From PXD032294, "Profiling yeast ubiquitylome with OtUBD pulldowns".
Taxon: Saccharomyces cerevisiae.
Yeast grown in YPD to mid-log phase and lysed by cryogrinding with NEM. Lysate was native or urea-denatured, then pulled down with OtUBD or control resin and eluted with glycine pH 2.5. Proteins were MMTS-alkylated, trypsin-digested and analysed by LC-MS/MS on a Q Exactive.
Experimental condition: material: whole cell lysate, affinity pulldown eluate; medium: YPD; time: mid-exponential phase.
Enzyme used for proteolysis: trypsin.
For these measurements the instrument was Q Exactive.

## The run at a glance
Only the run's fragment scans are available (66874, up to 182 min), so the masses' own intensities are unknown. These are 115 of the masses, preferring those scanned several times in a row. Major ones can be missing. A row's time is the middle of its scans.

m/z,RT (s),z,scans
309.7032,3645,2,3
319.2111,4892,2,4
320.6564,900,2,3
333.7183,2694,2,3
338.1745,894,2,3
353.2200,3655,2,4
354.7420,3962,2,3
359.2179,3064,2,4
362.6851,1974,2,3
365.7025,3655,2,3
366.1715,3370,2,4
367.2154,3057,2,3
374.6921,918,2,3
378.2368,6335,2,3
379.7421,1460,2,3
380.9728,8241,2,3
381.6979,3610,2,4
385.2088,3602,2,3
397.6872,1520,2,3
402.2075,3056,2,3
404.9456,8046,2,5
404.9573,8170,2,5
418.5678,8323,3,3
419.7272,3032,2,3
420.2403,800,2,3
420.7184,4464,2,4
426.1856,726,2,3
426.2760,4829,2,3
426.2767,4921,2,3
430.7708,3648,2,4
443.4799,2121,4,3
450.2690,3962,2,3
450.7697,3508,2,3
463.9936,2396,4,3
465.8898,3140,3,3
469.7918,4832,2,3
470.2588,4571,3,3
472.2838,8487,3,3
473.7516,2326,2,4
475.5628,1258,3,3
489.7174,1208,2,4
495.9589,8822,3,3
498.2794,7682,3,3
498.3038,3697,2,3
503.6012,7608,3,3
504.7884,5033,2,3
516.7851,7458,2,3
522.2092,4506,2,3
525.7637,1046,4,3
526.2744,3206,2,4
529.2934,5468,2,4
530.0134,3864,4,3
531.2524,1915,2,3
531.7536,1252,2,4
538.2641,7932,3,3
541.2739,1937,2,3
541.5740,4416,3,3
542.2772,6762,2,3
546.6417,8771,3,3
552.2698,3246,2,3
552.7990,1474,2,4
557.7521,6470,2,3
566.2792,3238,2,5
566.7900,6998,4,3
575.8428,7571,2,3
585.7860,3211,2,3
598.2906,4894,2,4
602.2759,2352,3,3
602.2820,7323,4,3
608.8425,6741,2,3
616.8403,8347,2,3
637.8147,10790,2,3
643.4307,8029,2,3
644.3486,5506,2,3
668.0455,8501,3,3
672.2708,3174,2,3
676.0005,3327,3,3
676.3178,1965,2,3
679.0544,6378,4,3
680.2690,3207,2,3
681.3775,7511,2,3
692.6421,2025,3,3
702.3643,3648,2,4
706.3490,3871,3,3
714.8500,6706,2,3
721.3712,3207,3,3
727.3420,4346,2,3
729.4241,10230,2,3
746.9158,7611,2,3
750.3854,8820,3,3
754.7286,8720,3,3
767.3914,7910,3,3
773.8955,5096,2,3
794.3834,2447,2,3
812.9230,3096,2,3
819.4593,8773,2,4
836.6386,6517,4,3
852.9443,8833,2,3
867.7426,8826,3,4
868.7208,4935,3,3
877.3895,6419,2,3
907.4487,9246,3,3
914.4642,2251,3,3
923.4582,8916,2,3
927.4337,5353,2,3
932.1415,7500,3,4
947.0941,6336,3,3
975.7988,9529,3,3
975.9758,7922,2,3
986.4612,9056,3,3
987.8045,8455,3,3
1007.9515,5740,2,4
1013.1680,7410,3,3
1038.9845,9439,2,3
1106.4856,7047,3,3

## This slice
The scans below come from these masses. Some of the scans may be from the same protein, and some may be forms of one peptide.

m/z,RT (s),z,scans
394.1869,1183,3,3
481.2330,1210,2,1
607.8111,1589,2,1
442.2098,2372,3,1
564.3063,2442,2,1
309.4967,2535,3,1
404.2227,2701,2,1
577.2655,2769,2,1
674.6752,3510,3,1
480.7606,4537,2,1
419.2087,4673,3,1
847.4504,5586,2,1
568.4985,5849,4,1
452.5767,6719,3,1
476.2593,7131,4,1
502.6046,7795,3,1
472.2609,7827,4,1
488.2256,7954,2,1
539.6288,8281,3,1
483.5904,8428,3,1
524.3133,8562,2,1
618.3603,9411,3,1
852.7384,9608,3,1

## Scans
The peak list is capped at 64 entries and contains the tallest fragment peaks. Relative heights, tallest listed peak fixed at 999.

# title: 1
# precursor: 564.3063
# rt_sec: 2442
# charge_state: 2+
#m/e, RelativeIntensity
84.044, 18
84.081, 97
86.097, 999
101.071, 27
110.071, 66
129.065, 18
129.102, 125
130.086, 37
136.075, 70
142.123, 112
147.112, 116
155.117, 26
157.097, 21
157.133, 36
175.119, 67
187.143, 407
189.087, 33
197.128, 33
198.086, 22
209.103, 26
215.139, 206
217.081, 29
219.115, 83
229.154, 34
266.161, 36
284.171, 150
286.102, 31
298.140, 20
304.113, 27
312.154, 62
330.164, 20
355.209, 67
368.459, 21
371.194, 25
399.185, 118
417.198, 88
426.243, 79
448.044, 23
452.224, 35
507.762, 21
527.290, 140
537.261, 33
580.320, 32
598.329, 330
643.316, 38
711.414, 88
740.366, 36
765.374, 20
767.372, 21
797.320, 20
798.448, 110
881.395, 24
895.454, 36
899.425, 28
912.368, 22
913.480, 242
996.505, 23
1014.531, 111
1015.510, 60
Explained peaks: 147.112 y_1+ +K | 284.171 y_2+ +H | 355.209 y_3+ +A | 426.243 y_4+ +A | 527.290 y_5+ +T | 598.329 y_6+ +A | 711.414 y_7+ +I | 798.448 y_8+ +S | 913.480 y_9+ +D | 1014.531 y_10+ +T | 507.762 y_10++ | 215.139 b_2+ +IT | 330.164 b_3+ +D | 417.198 b_4+ +S | 129.102 y_1-H2O+ | 130.086 y_1-NH3+ | 266.161 y_2-H2O+ | 580.320 y_6-H2O+ | 895.454 y_9-H2O+ | 996.505 y_10-H2O+ | 197.128 b_2-H2O+ | 312.154 b_3-H2O+ | 399.185 b_4-H2O+ | 187.143 a_2+ | 189.087 internal-TD-CO | 209.103 internal-AH | 217.081 internal-TD | 286.102 internal-TDS-H2O | 304.113 internal-TDS | 84.081 Imm-K-NH3 | 86.097 Imm-L/I | 110.071 Imm-H
Interpretation: ITDSIATAAHK (confidence 99%)

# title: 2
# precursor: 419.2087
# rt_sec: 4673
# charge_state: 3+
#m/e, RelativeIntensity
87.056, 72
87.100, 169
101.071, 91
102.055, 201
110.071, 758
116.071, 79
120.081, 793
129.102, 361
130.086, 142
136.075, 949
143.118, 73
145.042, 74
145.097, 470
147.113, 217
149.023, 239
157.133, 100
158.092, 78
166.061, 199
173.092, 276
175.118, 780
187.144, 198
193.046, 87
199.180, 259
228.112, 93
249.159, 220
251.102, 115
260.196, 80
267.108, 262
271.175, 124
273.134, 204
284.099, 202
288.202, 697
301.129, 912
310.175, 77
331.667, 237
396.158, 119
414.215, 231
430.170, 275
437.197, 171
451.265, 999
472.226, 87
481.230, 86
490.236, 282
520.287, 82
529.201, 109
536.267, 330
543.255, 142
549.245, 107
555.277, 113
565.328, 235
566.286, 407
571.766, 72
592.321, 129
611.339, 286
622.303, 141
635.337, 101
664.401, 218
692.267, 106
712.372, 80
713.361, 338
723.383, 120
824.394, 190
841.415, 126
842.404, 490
Explained peaks: 175.118 y_1+ +R | 288.202 y_2+ +I | 451.265 y_3+ +Y | 566.286 y_4+ +N[Deamidated] | 713.361 y_5+ +F | 842.404 y_6+ +E | 490.236 y_7++ +H | 571.766 y_8++ +Y | 414.215 b_3+ +LYH | 543.255 b_4+ +E | 158.092 y_1-NH3+ | 271.175 y_2-NH3+ | 824.394 y_6-H2O+ | 481.230 y_7-H2O++ | 249.159 a_2+ | 267.108 internal-HE | 273.134 internal-YH-CO | 301.129 internal-YH | 430.170 internal-YHE | 529.201 internal-HEFN[Deamidated] | 102.055 Imm-E | 110.071 Imm-H | 120.081 Imm-F | 136.075 Imm-Y
Interpretation: LYHEFN[Deamidated]YIR (confidence 99%)

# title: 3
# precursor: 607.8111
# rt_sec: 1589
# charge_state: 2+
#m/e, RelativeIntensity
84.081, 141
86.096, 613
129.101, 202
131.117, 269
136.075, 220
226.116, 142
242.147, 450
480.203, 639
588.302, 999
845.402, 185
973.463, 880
Explained peaks: 588.302 y_5+ | 845.402 y_7+ +QE | 973.463 y_8+ +Q | 242.147 b_2+ +LQ | 86.096 Imm-L/I
Interpretation: LQQQEPQTSR (confidence 90%)

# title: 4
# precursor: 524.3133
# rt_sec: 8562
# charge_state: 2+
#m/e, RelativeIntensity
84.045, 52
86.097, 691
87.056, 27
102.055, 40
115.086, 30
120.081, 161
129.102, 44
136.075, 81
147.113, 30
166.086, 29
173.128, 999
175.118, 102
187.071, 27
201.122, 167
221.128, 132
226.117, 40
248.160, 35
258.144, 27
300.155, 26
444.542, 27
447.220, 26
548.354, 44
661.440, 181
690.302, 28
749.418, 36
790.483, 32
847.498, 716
Explained peaks: 175.118 y_1+ +R | 548.354 y_4+ +FIL | 661.440 y_5+ +L | 790.483 y_6+ +E | 847.498 y_7+ +G | 201.122 b_2+ +SI | 258.144 b_3+ +G | 173.128 a_2+ | 187.071 internal-GE | 300.155 internal-IGE | 447.220 internal-GELF | 84.045 Imm-E-H2O | 86.097 Imm-L/I | 102.055 Imm-E | 120.081 Imm-F
Interpretation: SIGELFILR (confidence 99%)

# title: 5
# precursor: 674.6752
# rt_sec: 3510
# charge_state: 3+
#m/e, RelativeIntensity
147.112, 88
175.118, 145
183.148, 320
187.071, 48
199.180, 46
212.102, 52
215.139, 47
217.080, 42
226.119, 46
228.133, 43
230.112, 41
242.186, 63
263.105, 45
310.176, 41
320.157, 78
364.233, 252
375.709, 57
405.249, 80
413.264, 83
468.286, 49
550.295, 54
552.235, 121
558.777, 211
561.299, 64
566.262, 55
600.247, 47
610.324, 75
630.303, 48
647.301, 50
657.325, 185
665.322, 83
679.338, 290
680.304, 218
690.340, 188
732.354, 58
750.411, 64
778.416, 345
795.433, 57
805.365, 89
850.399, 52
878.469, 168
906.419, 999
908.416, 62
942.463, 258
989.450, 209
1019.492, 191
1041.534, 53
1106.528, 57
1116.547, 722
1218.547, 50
Explained peaks: 147.112 y_1+ +K | 561.299 y_4+ +ERE | 690.340 y_5+ +E | 805.365 y_6+ +D | 906.419 y_7+ +T | 1019.492 y_8+ +I | 1116.547 y_9+ +P | 558.777 y_9++ | 364.233 b_3+ +ILH | 550.295 b_5+ +GE | 679.338 b_6+ +E | 199.180 a_2+ | 187.071 internal-GE | 215.139 internal-IT | 217.080 internal-TD | 226.119 internal-QP | 228.133 internal-VQ
Interpretation: ILHGEEVQPITDEEREK (confidence 99%)

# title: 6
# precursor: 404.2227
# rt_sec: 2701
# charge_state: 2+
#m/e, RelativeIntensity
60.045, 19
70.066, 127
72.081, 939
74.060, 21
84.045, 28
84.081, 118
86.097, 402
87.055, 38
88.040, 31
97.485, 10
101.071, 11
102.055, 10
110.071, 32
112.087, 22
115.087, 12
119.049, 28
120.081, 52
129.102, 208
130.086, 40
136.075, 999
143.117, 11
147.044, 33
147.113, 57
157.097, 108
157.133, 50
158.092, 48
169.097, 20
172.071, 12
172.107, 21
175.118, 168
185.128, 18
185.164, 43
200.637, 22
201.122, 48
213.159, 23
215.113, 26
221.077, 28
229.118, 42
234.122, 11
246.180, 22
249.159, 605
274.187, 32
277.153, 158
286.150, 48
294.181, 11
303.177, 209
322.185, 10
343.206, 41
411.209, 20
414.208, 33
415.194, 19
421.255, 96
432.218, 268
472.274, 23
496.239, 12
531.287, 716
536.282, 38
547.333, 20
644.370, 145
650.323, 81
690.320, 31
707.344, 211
Explained peaks: 175.118 y_1+ +R | 303.177 y_3+ +AG | 432.218 y_4+ +E | 531.287 y_5+ +V | 644.370 y_6+ +L | 277.153 b_2+ +YL | 158.092 y_1-NH3+ | 215.113 y_2-NH3+ | 286.150 y_3-NH3+ | 414.208 y_4-H2O+ | 415.194 y_4-NH3+ | 249.159 a_2+ | 185.164 internal-LV-CO | 201.122 internal-VE-CO | 213.159 internal-LV | 229.118 internal-VE | 72.081 Imm-V | 84.045 Imm-E-H2O | 86.097 Imm-L/I | 102.055 Imm-E | 112.087 Imm-R-NH3 | 136.075 Imm-Y
Interpretation: YLVEAGR (confidence 99%)
Likely also present: VGNDFVR (2+, m/z 403.71): 157.097 b_2+ | 274.187 y_2+ | 421.255 y_3+ | 536.282 y_4+ | 650.323 y_5+ | 707.344 y_6+

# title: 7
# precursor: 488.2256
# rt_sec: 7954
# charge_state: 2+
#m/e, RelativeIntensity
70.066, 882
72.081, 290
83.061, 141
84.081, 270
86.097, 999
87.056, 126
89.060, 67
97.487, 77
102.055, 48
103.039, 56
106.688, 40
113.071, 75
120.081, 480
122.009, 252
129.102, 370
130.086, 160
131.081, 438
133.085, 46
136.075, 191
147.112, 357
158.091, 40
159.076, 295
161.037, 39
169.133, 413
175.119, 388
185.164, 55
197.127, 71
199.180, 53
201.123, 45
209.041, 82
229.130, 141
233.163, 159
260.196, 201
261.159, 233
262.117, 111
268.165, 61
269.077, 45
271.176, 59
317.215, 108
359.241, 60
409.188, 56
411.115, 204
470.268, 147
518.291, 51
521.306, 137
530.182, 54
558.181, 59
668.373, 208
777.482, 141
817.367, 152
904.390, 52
Explained peaks: 147.112 y_1+ +K | 260.196 y_2+ +L | 521.306 y_4+ +NF | 261.159 y_4++ | 668.373 y_5+ +F | 817.367 y_6+ +C[Methylthio] | 409.188 y_6++ | 159.076 b_2+ +AS | 129.102 y_1-H2O+ | 130.086 y_1-NH3+ | 131.081 a_2+ | 262.117 internal-FN | 411.115 internal-C[Methylthio]FN | 558.181 internal-C[Methylthio]FNF | 84.081 Imm-K-NH3 | 86.097 Imm-L/I | 87.056 Imm-N | 120.081 Imm-F
Interpretation: ASC[Methylthio]FNFLK (confidence 99%)

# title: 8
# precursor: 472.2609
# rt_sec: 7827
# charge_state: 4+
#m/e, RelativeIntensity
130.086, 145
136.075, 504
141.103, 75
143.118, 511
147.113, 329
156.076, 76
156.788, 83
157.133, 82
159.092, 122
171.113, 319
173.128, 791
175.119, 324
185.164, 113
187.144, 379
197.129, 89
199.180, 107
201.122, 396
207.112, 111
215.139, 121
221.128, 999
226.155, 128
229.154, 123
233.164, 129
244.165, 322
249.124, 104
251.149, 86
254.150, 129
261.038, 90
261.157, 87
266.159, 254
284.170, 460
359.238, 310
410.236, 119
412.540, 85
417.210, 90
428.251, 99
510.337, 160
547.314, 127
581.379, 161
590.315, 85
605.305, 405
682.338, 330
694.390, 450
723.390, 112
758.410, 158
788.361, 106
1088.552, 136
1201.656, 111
Explained peaks: 147.113 y_1+ +K | 284.170 y_2+ +H | 510.337 y_4+ +LI | 581.379 y_5+ +A | 1088.552 y_9+ | 1201.656 y_10+ +L | 758.410 y_13++ +ADK | 171.113 b_2+ +VA | 130.086 y_1-NH3+ | 266.159 y_2-H2O+ | 143.118 a_2+ | 428.251 internal-LADK
Interpretation: VASLADKLDMNFALIHK (confidence 99%)

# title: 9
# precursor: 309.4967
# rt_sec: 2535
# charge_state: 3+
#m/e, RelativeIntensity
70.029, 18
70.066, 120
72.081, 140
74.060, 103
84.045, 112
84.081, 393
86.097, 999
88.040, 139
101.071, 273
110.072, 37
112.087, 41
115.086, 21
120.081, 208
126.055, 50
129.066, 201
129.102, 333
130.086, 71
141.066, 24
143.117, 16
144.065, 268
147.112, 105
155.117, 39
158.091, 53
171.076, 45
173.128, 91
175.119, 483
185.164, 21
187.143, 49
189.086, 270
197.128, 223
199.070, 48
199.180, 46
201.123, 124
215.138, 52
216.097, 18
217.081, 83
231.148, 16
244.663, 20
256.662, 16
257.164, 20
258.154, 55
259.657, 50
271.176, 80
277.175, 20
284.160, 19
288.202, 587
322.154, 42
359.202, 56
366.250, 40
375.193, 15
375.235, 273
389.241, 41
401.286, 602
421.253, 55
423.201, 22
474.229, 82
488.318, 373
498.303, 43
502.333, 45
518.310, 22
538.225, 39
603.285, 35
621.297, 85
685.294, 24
Explained peaks: 175.119 y_1+ +R | 322.154 y_2+ +M[Oxidation] | 423.201 y_3+ +T | 538.225 y_4+ +D | 685.294 y_5+ +F | 158.091 y_1-NH3+ | 258.154 y_2-CH4SO+ | 359.202 y_3-CH4SO+ | 474.229 y_4-CH4SO+ | 621.297 y_5-CH4SO+ | 74.060 Imm-T | 84.081 Imm-K-NH3 | 86.097 Imm-L/I | 88.040 Imm-D | 112.087 Imm-R-NH3 | 120.081 Imm-F
Interpretation: LKFDTM[Oxidation]R (confidence 98%)

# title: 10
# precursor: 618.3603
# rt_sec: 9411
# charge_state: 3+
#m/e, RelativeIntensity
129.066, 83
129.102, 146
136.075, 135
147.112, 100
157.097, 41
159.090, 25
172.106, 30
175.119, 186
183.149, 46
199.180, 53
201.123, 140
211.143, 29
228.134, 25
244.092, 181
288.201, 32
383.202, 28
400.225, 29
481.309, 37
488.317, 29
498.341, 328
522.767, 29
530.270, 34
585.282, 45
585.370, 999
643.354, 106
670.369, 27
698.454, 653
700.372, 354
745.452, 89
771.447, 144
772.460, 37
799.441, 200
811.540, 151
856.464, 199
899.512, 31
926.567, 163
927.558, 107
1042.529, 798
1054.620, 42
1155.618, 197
Explained peaks: 175.119 y_1+ +R | 288.201 y_2+ +L | 498.341 y_4+ +PL | 585.370 y_5+ +S | 698.454 y_6+ +I | 811.540 y_7+ +L | 926.567 y_8+ +D | 1054.620 y_10+ +GA | 383.202 b_3+ +RPE | 530.270 b_4+ +F | 643.354 b_5+ +I | 700.372 b_6+ +G | 799.441 b_7+ +V | 400.225 b_7++ | 856.464 b_8+ +G | 1042.529 b_10+ +AD | 1155.618 b_11+ +L | 481.309 y_4-NH3+ | 771.447 a_7+ | 129.066 internal-GA | 129.102 internal-GV-CO | 157.097 internal-GV | 183.149 internal-PL-CO | 201.123 internal-IS | 211.143 internal-PL | 228.134 internal-VGA | 244.092 internal-GAD
Interpretation: RPEFIGVGADLISPLLR (confidence 99%)

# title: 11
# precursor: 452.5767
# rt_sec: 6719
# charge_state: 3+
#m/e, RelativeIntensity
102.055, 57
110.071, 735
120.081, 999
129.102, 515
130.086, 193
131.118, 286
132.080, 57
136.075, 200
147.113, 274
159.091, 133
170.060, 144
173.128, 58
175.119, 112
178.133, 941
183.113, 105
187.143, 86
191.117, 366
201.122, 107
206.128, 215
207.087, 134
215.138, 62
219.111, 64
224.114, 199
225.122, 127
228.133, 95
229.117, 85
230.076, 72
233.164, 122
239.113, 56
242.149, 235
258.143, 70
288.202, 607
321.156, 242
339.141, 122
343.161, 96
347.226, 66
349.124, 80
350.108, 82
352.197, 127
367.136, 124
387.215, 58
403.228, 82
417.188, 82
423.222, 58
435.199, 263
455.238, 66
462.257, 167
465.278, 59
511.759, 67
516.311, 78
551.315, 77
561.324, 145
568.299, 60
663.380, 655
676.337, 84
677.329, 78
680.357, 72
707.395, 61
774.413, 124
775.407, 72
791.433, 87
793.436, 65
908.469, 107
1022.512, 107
Explained peaks: 147.113 y_1+ +K | 423.222 y_3+ +FE | 551.315 y_4+ +K | 680.357 y_5+ +E | 793.436 y_6+ +I | 908.469 y_7+ +D | 1022.512 y_8+ +N | 511.759 y_8++ | 568.299 y_9++ +L | 219.111 b_2+ +AF | 129.102 y_1-H2O+ | 130.086 y_1-NH3+ | 258.143 y_2-H2O+ | 191.117 a_2+ | 343.161 internal-LND | 102.055 Imm-E | 120.081 Imm-F
Interpretation: AFLNDIEKFEK via the M+2 peak (confidence 99%)

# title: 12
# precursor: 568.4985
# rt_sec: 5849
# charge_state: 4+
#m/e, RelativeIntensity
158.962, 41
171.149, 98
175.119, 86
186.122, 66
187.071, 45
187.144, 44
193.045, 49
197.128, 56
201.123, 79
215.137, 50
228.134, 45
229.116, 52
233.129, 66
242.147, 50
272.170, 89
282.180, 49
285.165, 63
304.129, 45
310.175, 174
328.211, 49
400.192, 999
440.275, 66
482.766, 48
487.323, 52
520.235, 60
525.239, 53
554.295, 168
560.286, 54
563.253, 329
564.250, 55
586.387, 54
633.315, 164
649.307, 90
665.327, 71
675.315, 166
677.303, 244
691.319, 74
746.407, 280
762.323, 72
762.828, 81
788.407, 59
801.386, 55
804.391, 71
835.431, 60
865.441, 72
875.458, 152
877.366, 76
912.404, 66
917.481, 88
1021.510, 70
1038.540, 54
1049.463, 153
Explained peaks: 310.175 y_2+ +YK | 554.295 y_4+ +PF | 912.404 y_7+ +DDQ | 1049.463 y_8+ +H | 525.239 y_8++ | 762.323 y_12++ | 285.165 b_3+ +RGA | 400.192 b_4+ +D | 563.253 b_5+ +Y | 677.303 b_6+ +N | 665.327 y_5-NH3+ | 649.307 a_6+ | 187.071 internal-AD | 201.123 internal-DL-CO | 229.116 internal-DL | 762.828 y_12++ iso1
Interpretation: RGADYNADDLMHDDQPFYK (confidence 99%)

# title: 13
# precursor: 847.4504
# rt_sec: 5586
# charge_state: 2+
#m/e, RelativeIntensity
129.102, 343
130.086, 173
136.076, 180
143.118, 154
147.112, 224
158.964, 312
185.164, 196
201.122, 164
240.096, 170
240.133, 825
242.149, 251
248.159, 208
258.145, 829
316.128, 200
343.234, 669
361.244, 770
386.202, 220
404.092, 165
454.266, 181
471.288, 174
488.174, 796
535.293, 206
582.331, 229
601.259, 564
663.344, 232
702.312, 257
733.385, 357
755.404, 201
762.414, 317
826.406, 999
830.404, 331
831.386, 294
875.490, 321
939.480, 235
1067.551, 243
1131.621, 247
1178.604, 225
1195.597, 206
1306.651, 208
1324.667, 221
Explained peaks: 147.112 y_1+ +K | 535.293 y_4+ +QM[Oxidation]L | 663.344 y_5+ +Q | 826.406 y_6+ +Y | 939.480 y_7+ +L | 1067.551 y_8+ +Q | 1195.597 y_9+ +Q | 201.122 b_2+ +LS | 258.145 b_3+ +G | 755.404 b_7+ | 129.102 y_1-H2O+ | 130.086 y_1-NH3+ | 343.234 y_3-CH4SO+ | 471.288 y_4-CH4SO+ | 762.414 y_6-CH4SO+ | 875.490 y_7-CH4SO+ | 1178.604 y_9-NH3+ | 1306.651 y_10-NH3+ | 240.133 b_3-H2O+ | 386.202 internal-SGLQ | 136.076 Imm-Y
Interpretation: LSGLQQQLYQQM[Oxidation]LK (confidence 99%)

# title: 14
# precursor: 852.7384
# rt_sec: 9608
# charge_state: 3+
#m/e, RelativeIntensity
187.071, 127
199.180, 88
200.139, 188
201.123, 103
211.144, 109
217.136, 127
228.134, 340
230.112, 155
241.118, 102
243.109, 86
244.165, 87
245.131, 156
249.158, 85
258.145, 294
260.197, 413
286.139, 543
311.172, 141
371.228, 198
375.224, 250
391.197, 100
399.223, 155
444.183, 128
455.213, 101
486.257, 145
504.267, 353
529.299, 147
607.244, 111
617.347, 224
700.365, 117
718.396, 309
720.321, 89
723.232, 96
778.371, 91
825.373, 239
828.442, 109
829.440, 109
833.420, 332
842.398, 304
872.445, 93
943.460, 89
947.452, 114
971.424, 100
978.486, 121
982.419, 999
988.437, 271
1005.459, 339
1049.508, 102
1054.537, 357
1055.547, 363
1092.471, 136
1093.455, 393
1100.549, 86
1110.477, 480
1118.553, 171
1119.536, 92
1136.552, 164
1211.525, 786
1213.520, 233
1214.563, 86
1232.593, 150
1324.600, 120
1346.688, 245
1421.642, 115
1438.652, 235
Explained peaks: 260.197 y_2+ +LK | 375.224 y_3+ +D | 504.267 y_4+ +E | 617.347 y_5+ +L | 718.396 y_6+ +T | 833.420 y_7+ +D | 982.419 y_8+ +C[Methylthio] | 1110.477 y_9+ +Q | 1211.525 y_10+ +T | 1324.600 y_11+ +L | 1438.652 y_12+ +N | 286.139 b_3+ +N[Deamidated]GL | 399.223 b_4+ +L | 486.257 b_5+ +S | 842.398 b_8+ +NNQ | 1005.459 b_9+ +Y | 1118.553 b_10+ +I | 1232.593 b_11+ +N | 1092.471 y_9-H2O+ | 1093.455 y_9-NH3+ | 1421.642 y_12-NH3+ | 825.373 b_8-NH3+ | 988.437 b_9-NH3+ | 1214.563 b_11-H2O+ | 258.145 a_3+ | 371.228 a_4+ | 200.139 internal-IN-CO | 201.123 internal-LS | 228.134 internal-IN | 230.112 internal-TQ | 243.109 internal-NQ | 391.197 internal-YIN | 444.183 internal-SNNQ
Interpretation: N[Deamidated]GLLSNNQYINLTQC[Methylthio]DTLEDLK (confidence 95%)

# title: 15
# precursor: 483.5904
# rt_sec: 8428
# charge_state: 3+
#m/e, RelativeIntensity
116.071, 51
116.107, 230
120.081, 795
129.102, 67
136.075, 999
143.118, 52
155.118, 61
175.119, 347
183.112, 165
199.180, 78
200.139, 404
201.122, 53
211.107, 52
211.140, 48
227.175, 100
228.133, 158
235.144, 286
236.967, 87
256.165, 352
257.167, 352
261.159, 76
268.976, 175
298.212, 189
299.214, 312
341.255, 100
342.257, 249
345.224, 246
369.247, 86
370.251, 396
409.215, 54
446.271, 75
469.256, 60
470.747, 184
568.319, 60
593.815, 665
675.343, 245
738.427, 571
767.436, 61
Explained peaks: nothing assigned
Interpretation: unknown

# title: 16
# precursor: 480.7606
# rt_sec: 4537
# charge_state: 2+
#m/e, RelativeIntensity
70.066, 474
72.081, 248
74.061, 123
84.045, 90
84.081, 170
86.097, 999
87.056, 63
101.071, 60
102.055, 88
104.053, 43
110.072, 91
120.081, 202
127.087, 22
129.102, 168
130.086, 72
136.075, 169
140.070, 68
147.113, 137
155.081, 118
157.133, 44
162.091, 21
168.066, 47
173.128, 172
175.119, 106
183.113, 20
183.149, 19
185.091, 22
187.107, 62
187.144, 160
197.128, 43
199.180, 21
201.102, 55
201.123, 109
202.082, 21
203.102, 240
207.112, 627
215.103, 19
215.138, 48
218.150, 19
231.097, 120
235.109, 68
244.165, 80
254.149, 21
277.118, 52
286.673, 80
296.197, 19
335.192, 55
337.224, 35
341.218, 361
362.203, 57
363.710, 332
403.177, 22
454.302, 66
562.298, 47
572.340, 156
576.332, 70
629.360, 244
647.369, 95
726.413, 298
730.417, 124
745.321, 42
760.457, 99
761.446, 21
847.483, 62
Explained peaks: 147.113 y_1+ +K | 218.150 y_2+ +A | 362.203 y_4+ +GS | 572.340 y_6+ +PL | 286.673 y_6++ | 629.360 y_7+ +G | 726.413 y_8+ +P | 363.710 y_8++ | 235.109 b_2+ +SF | 129.102 y_1-H2O+ | 130.086 y_1-NH3+ | 201.123 y_2-NH3+ | 207.112 a_2+ | 127.087 internal-PG-CO | 155.081 internal-PG | 70.066 Imm-P | 84.081 Imm-K-NH3 | 86.097 Imm-L/I | 120.081 Imm-F
Interpretation: SFPGPLGSAK (confidence 99%)

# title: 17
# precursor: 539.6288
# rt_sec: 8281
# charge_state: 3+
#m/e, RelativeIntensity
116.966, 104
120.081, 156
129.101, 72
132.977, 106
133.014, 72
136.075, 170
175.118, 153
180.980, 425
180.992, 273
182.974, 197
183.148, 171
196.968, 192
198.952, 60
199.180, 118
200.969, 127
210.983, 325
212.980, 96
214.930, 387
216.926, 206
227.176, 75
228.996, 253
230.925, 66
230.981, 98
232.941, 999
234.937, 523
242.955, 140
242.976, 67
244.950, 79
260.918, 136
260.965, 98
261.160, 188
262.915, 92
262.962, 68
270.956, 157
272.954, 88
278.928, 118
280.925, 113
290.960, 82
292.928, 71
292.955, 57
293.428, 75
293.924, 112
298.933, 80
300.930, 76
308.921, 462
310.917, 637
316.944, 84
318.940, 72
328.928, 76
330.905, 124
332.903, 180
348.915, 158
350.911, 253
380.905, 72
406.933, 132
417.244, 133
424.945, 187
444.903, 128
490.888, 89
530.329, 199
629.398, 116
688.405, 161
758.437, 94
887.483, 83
Explained peaks: 175.118 y_1+ +R | 417.244 y_3+ +LE | 530.329 y_4+ +I | 629.398 y_5+ +V | 758.437 y_6+ +E | 887.483 y_7+ +E | 227.176 b_2+ +LI | 199.180 a_2+
Interpretation: LITTDSVEEVILER (confidence 90%)

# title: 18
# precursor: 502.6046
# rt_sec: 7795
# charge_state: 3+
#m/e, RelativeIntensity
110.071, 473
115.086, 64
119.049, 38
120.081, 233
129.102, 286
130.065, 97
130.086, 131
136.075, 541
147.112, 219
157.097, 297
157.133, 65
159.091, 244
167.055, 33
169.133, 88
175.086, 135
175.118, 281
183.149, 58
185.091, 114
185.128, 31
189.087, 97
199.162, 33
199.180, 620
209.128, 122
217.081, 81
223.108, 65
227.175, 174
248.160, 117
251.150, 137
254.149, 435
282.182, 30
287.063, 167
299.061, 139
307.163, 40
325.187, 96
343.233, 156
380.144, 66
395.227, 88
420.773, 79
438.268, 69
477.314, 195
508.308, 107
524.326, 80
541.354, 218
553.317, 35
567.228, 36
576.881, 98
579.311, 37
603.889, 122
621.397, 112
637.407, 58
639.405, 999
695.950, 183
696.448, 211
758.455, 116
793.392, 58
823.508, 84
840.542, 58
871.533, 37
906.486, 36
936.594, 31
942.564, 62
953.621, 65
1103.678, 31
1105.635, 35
Explained peaks: 147.112 y_1+ +K | 248.160 y_2+ +T | 395.227 y_3+ +F | 508.308 y_4+ +L | 621.397 y_5+ +I | 758.455 y_6+ +H | 871.533 y_7+ +L | 942.564 y_8+ +A | 1105.635 y_9+ +Y | 553.317 y_9++ | 185.091 b_2+ +SP | 129.102 y_1-H2O+ | 130.086 y_1-NH3+ | 157.097 a_2+ | 380.144 internal-SEY | 477.314 internal-LHIL | 110.071 Imm-H | 120.081 Imm-F | 136.075 Imm-Y
Interpretation: SPSEYALHILFTK (confidence 99%)

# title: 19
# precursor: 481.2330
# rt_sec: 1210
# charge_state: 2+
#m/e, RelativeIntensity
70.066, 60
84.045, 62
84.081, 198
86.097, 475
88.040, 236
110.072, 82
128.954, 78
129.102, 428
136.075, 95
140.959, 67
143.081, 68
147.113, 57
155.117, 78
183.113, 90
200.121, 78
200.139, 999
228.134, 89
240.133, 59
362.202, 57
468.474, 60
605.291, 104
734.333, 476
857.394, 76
Explained peaks: 147.113 y_1+ +K | 362.202 y_3+ +SQ | 605.291 y_5+ +NE | 734.333 y_6+ +E | 228.134 b_2+ +NI | 129.102 y_1-H2O+ | 200.139 a_2+ | 84.045 Imm-E-H2O | 84.081 Imm-K-NH3 | 86.097 Imm-L/I
Interpretation: NIENESQK (confidence 98%)

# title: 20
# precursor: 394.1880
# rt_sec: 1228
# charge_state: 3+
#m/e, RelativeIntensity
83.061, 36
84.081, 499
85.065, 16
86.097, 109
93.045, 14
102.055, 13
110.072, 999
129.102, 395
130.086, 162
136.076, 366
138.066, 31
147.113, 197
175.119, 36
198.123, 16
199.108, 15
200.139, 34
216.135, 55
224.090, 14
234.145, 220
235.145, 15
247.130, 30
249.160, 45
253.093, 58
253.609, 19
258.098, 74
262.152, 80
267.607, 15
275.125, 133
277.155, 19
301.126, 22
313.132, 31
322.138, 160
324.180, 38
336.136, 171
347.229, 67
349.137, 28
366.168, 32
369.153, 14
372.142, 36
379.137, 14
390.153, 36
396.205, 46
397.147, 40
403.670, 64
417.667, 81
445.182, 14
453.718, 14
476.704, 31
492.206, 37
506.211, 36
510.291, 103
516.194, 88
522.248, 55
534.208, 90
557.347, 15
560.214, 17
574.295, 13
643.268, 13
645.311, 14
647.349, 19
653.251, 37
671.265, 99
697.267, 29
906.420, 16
Explained peaks: 147.113 y_1+ +K | 234.145 y_2+ +S | 347.229 y_3+ +L | 510.291 y_4+ +Y | 647.349 y_5+ +H | 324.180 y_5++ | 396.205 y_7++ +GS | 453.718 y_8++ +D | 522.248 y_9++ +H | 275.125 b_2+ +HH | 138.066 b_2++ | 390.153 b_3+ +D | 224.090 b_4++ +G | 534.208 b_5+ +S | 267.607 b_5++ | 671.265 b_6+ +H | 336.136 b_6++ | 417.667 b_7++ +Y | 129.102 y_1-H2O+ | 130.086 y_1-NH3+ | 216.135 y_2-H2O+ | 372.142 b_3-H2O+ | 516.194 b_5-H2O+ | 653.251 b_6-H2O+ | 247.130 a_2+ | 506.211 a_5+ | 643.268 a_6+ | 249.160 internal-YL-CO | 253.093 internal-HD | 277.155 internal-YL | 397.147 internal-HDGS | 445.182 internal-GSHY | 84.081 Imm-K-NH3 | 86.097 Imm-L/I | 110.072 Imm-H | 136.076 Imm-Y
Interpretation: HHDGSHYLSK (confidence 99%)

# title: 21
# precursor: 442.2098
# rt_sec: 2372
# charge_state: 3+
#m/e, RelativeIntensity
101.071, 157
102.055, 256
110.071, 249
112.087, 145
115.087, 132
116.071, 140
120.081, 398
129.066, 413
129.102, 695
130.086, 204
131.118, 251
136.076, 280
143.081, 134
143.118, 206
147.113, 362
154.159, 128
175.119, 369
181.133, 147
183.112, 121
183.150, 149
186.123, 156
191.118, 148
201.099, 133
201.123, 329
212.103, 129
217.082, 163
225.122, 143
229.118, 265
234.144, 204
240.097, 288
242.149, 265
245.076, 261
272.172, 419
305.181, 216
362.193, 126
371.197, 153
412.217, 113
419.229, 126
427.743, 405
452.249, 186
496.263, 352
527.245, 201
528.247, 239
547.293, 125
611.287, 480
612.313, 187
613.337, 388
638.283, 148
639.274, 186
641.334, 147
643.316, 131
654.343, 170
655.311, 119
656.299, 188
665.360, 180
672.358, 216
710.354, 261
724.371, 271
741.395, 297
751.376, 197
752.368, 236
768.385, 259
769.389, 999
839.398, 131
Explained peaks: 175.119 y_1+ +R | 272.172 y_2+ +P | 496.263 y_4+ +SH | 611.287 y_5+ +D | 710.354 y_6+ +V | 839.398 y_7+ +E | 371.197 b_3+ +EQL | 240.097 b_2-H2O+ | 102.055 a_1+ | 101.071 Imm-Q | 110.071 Imm-H | 112.087 Imm-R-NH3
Interpretation: EQLDEVDSHPR (confidence 99%)

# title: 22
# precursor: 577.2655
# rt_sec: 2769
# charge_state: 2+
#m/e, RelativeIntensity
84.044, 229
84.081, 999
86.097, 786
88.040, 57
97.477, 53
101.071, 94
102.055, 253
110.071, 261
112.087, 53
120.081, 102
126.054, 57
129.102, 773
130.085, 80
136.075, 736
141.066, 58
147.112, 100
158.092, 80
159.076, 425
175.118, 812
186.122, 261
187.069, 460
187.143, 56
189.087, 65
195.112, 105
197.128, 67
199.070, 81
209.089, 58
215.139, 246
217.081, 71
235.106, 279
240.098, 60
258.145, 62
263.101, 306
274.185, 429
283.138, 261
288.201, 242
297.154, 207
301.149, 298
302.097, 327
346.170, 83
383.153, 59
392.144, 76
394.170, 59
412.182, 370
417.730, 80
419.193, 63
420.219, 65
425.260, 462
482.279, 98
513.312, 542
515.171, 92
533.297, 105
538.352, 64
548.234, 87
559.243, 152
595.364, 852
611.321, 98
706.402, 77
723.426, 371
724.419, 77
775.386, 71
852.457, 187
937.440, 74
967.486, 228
Explained peaks: 175.118 y_1+ +R | 482.279 y_4+ +VAH | 611.321 y_5+ +E | 937.440 y_7+ +YY | 217.081 b_2+ +TD | 158.092 y_1-NH3+ | 199.070 b_2-H2O+ | 189.087 a_2+ | 84.044 Imm-E-H2O | 88.040 Imm-D | 102.055 Imm-E | 110.071 Imm-H | 112.087 Imm-R-NH3 | 136.075 Imm-Y
Interpretation: TDYYEVAHR (confidence 95%)
Likely also present: DADEQGIHIR (2+, m/z 577.28): 187.069 b_2+ | 288.201 y_2+ | 302.097 b_3+ | 425.260 y_3+ | 595.364 y_5+ | 852.457 y_7+ | 967.486 y_8+

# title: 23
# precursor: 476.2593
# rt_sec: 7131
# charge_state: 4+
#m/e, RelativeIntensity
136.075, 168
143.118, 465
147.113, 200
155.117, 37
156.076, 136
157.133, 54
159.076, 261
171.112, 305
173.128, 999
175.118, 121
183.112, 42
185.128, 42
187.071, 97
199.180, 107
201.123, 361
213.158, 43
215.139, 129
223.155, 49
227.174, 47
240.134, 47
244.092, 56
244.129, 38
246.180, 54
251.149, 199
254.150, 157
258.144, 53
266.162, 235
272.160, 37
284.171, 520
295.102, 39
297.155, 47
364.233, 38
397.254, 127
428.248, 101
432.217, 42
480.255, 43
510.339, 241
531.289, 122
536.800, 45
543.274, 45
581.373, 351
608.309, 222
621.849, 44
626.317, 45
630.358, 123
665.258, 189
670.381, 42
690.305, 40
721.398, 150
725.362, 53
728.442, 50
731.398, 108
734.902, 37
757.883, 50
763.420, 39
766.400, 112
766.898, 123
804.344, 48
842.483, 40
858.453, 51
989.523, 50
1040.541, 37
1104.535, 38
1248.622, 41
Compared with scan 8, this peptide measures about 15.99 Da heavier. Recurring here: scan 8's b_2+, y_1+, y_2+, y_4+ and y_5+. Moved by the same mass, divided by the ion's charge: scan 8's y_9+ to 1104.535, y_13++ to 766.400.
Explained peaks: 147.113 y_1+ +K | 284.171 y_2+ +H | 397.254 y_3+ +I | 510.339 y_4+ +L | 581.373 y_5+ +A | 728.442 y_6+ +F | 842.483 y_7+ +N | 989.523 y_8+ +M[Oxidation] | 1104.535 y_9+ +D | 766.400 y_13++ | 171.112 b_2+ +VA | 258.144 b_3+ +S | 266.162 y_2-H2O+ | 757.883 y_13-NH3++ | 240.134 b_3-H2O+ | 143.118 a_2+ | 254.150 internal-ASL-H2O | 272.160 internal-ASL | 364.233 internal-LIH | 428.248 internal-LADK | 766.898 y_13++ iso1
Interpretation: VASLADKLDM[Oxidation]NFALIHK (confidence 99%)
Likely also present: LLIENITVVEQR (3+, m/z 476.28): 175.118 y_1+ | 227.174 b_2+ | 432.217 y_3+ | 531.289 y_4+ | 630.358 y_5+ | 731.398 y_6+

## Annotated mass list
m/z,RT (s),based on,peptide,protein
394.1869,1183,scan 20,HHDGSHYLSK,HXT1
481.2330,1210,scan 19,NIENESQK,SEC16
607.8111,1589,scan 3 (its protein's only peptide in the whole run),LQQQEPQTSR,RAD10 (rests on one peptide)
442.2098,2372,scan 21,EQLDEVDSHPR,STH1
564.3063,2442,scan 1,ITDSIATAAHK,YPR148C
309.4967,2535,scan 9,LKFDTM[Oxidation]R,YPR148C
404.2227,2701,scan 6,YLVEAGR,HXT1
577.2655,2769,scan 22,TDYYEVAHR,STH1
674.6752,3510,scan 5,ILHGEEVQPITDEEREK,STH1
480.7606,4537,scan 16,SFPGPLGSAK,SEC16
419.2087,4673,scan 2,LYHEFN[Deamidated]YIR,VMA6
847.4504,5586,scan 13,LSGLQQQLYQQM[Oxidation]LK,STH1
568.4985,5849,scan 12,RGADYNADDLMHDDQPFYK,HXT1
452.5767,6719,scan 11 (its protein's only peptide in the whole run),AFLNDIEKFEK via the M+2 peak,RMD1 (rests on one peptide)
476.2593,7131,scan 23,VASLADKLDM[Oxidation]NFALIHK,PRS2
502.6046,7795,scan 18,SPSEYALHILFTK,TAO3
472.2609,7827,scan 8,VASLADKLDMNFALIHK,PRS2
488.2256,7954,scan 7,ASC[Methylthio]FNFLK,TAO3
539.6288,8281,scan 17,LITTDSVEEVILER,STH1
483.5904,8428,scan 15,unknown,-
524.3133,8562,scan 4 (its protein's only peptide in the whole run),SIGELFILR,RMD1 (rests on one peptide)
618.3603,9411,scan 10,RPEFIGVGADLISPLLR,TAO3
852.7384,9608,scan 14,N[Deamidated]GLLSNNQYINLTQC[Methylthio]DTLEDLK,VMA6

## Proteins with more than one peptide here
- Scans 1 and 9: 2 peptides of Uncharacterized protein YPR148C (YPR148C, Q06523). These scans cover residues 13-23 and 270-276 of its 435 residues.
- Scans 2 and 14: 2 peptides of V-type proton ATPase subunit d (VMA6, P32366). These scans cover residues 22-43 and 76-84 of its 345 residues.
- Scans 4 and 11: 2 peptides of Sporulation protein RMD1 (RMD1, Q03441). These scans cover residues 225-235 and 326-334 of its 430 residues.
- Scans 5, 13, 17, 21 and 22: 5 peptides of Nuclear protein STH1/NPS1 (STH1, P32597). These scans cover residues 428-453, 718-731, 915-928 and 1264-1274 of its 1359 residues.
- Scans 6, 12 and 20: 3 peptides of Low-affinity glucose transporter HXT1 (HXT1, P32465). These scans cover residues 103-112, 262-268 and 546-564 of its 570 residues.
- Scans 7, 10 and 18: 3 peptides of Cell morphogenesis protein PAG1 (TAO3, P40468). These scans cover residues 160-172, 1301-1308 and 2115-2131 of its 2376 residues.
- Scans 16 and 19: 2 peptides of COPII coat assembly protein SEC16 (SEC16, P48415). These scans cover residues 396-403 and 1044-1053 of its 2195 residues.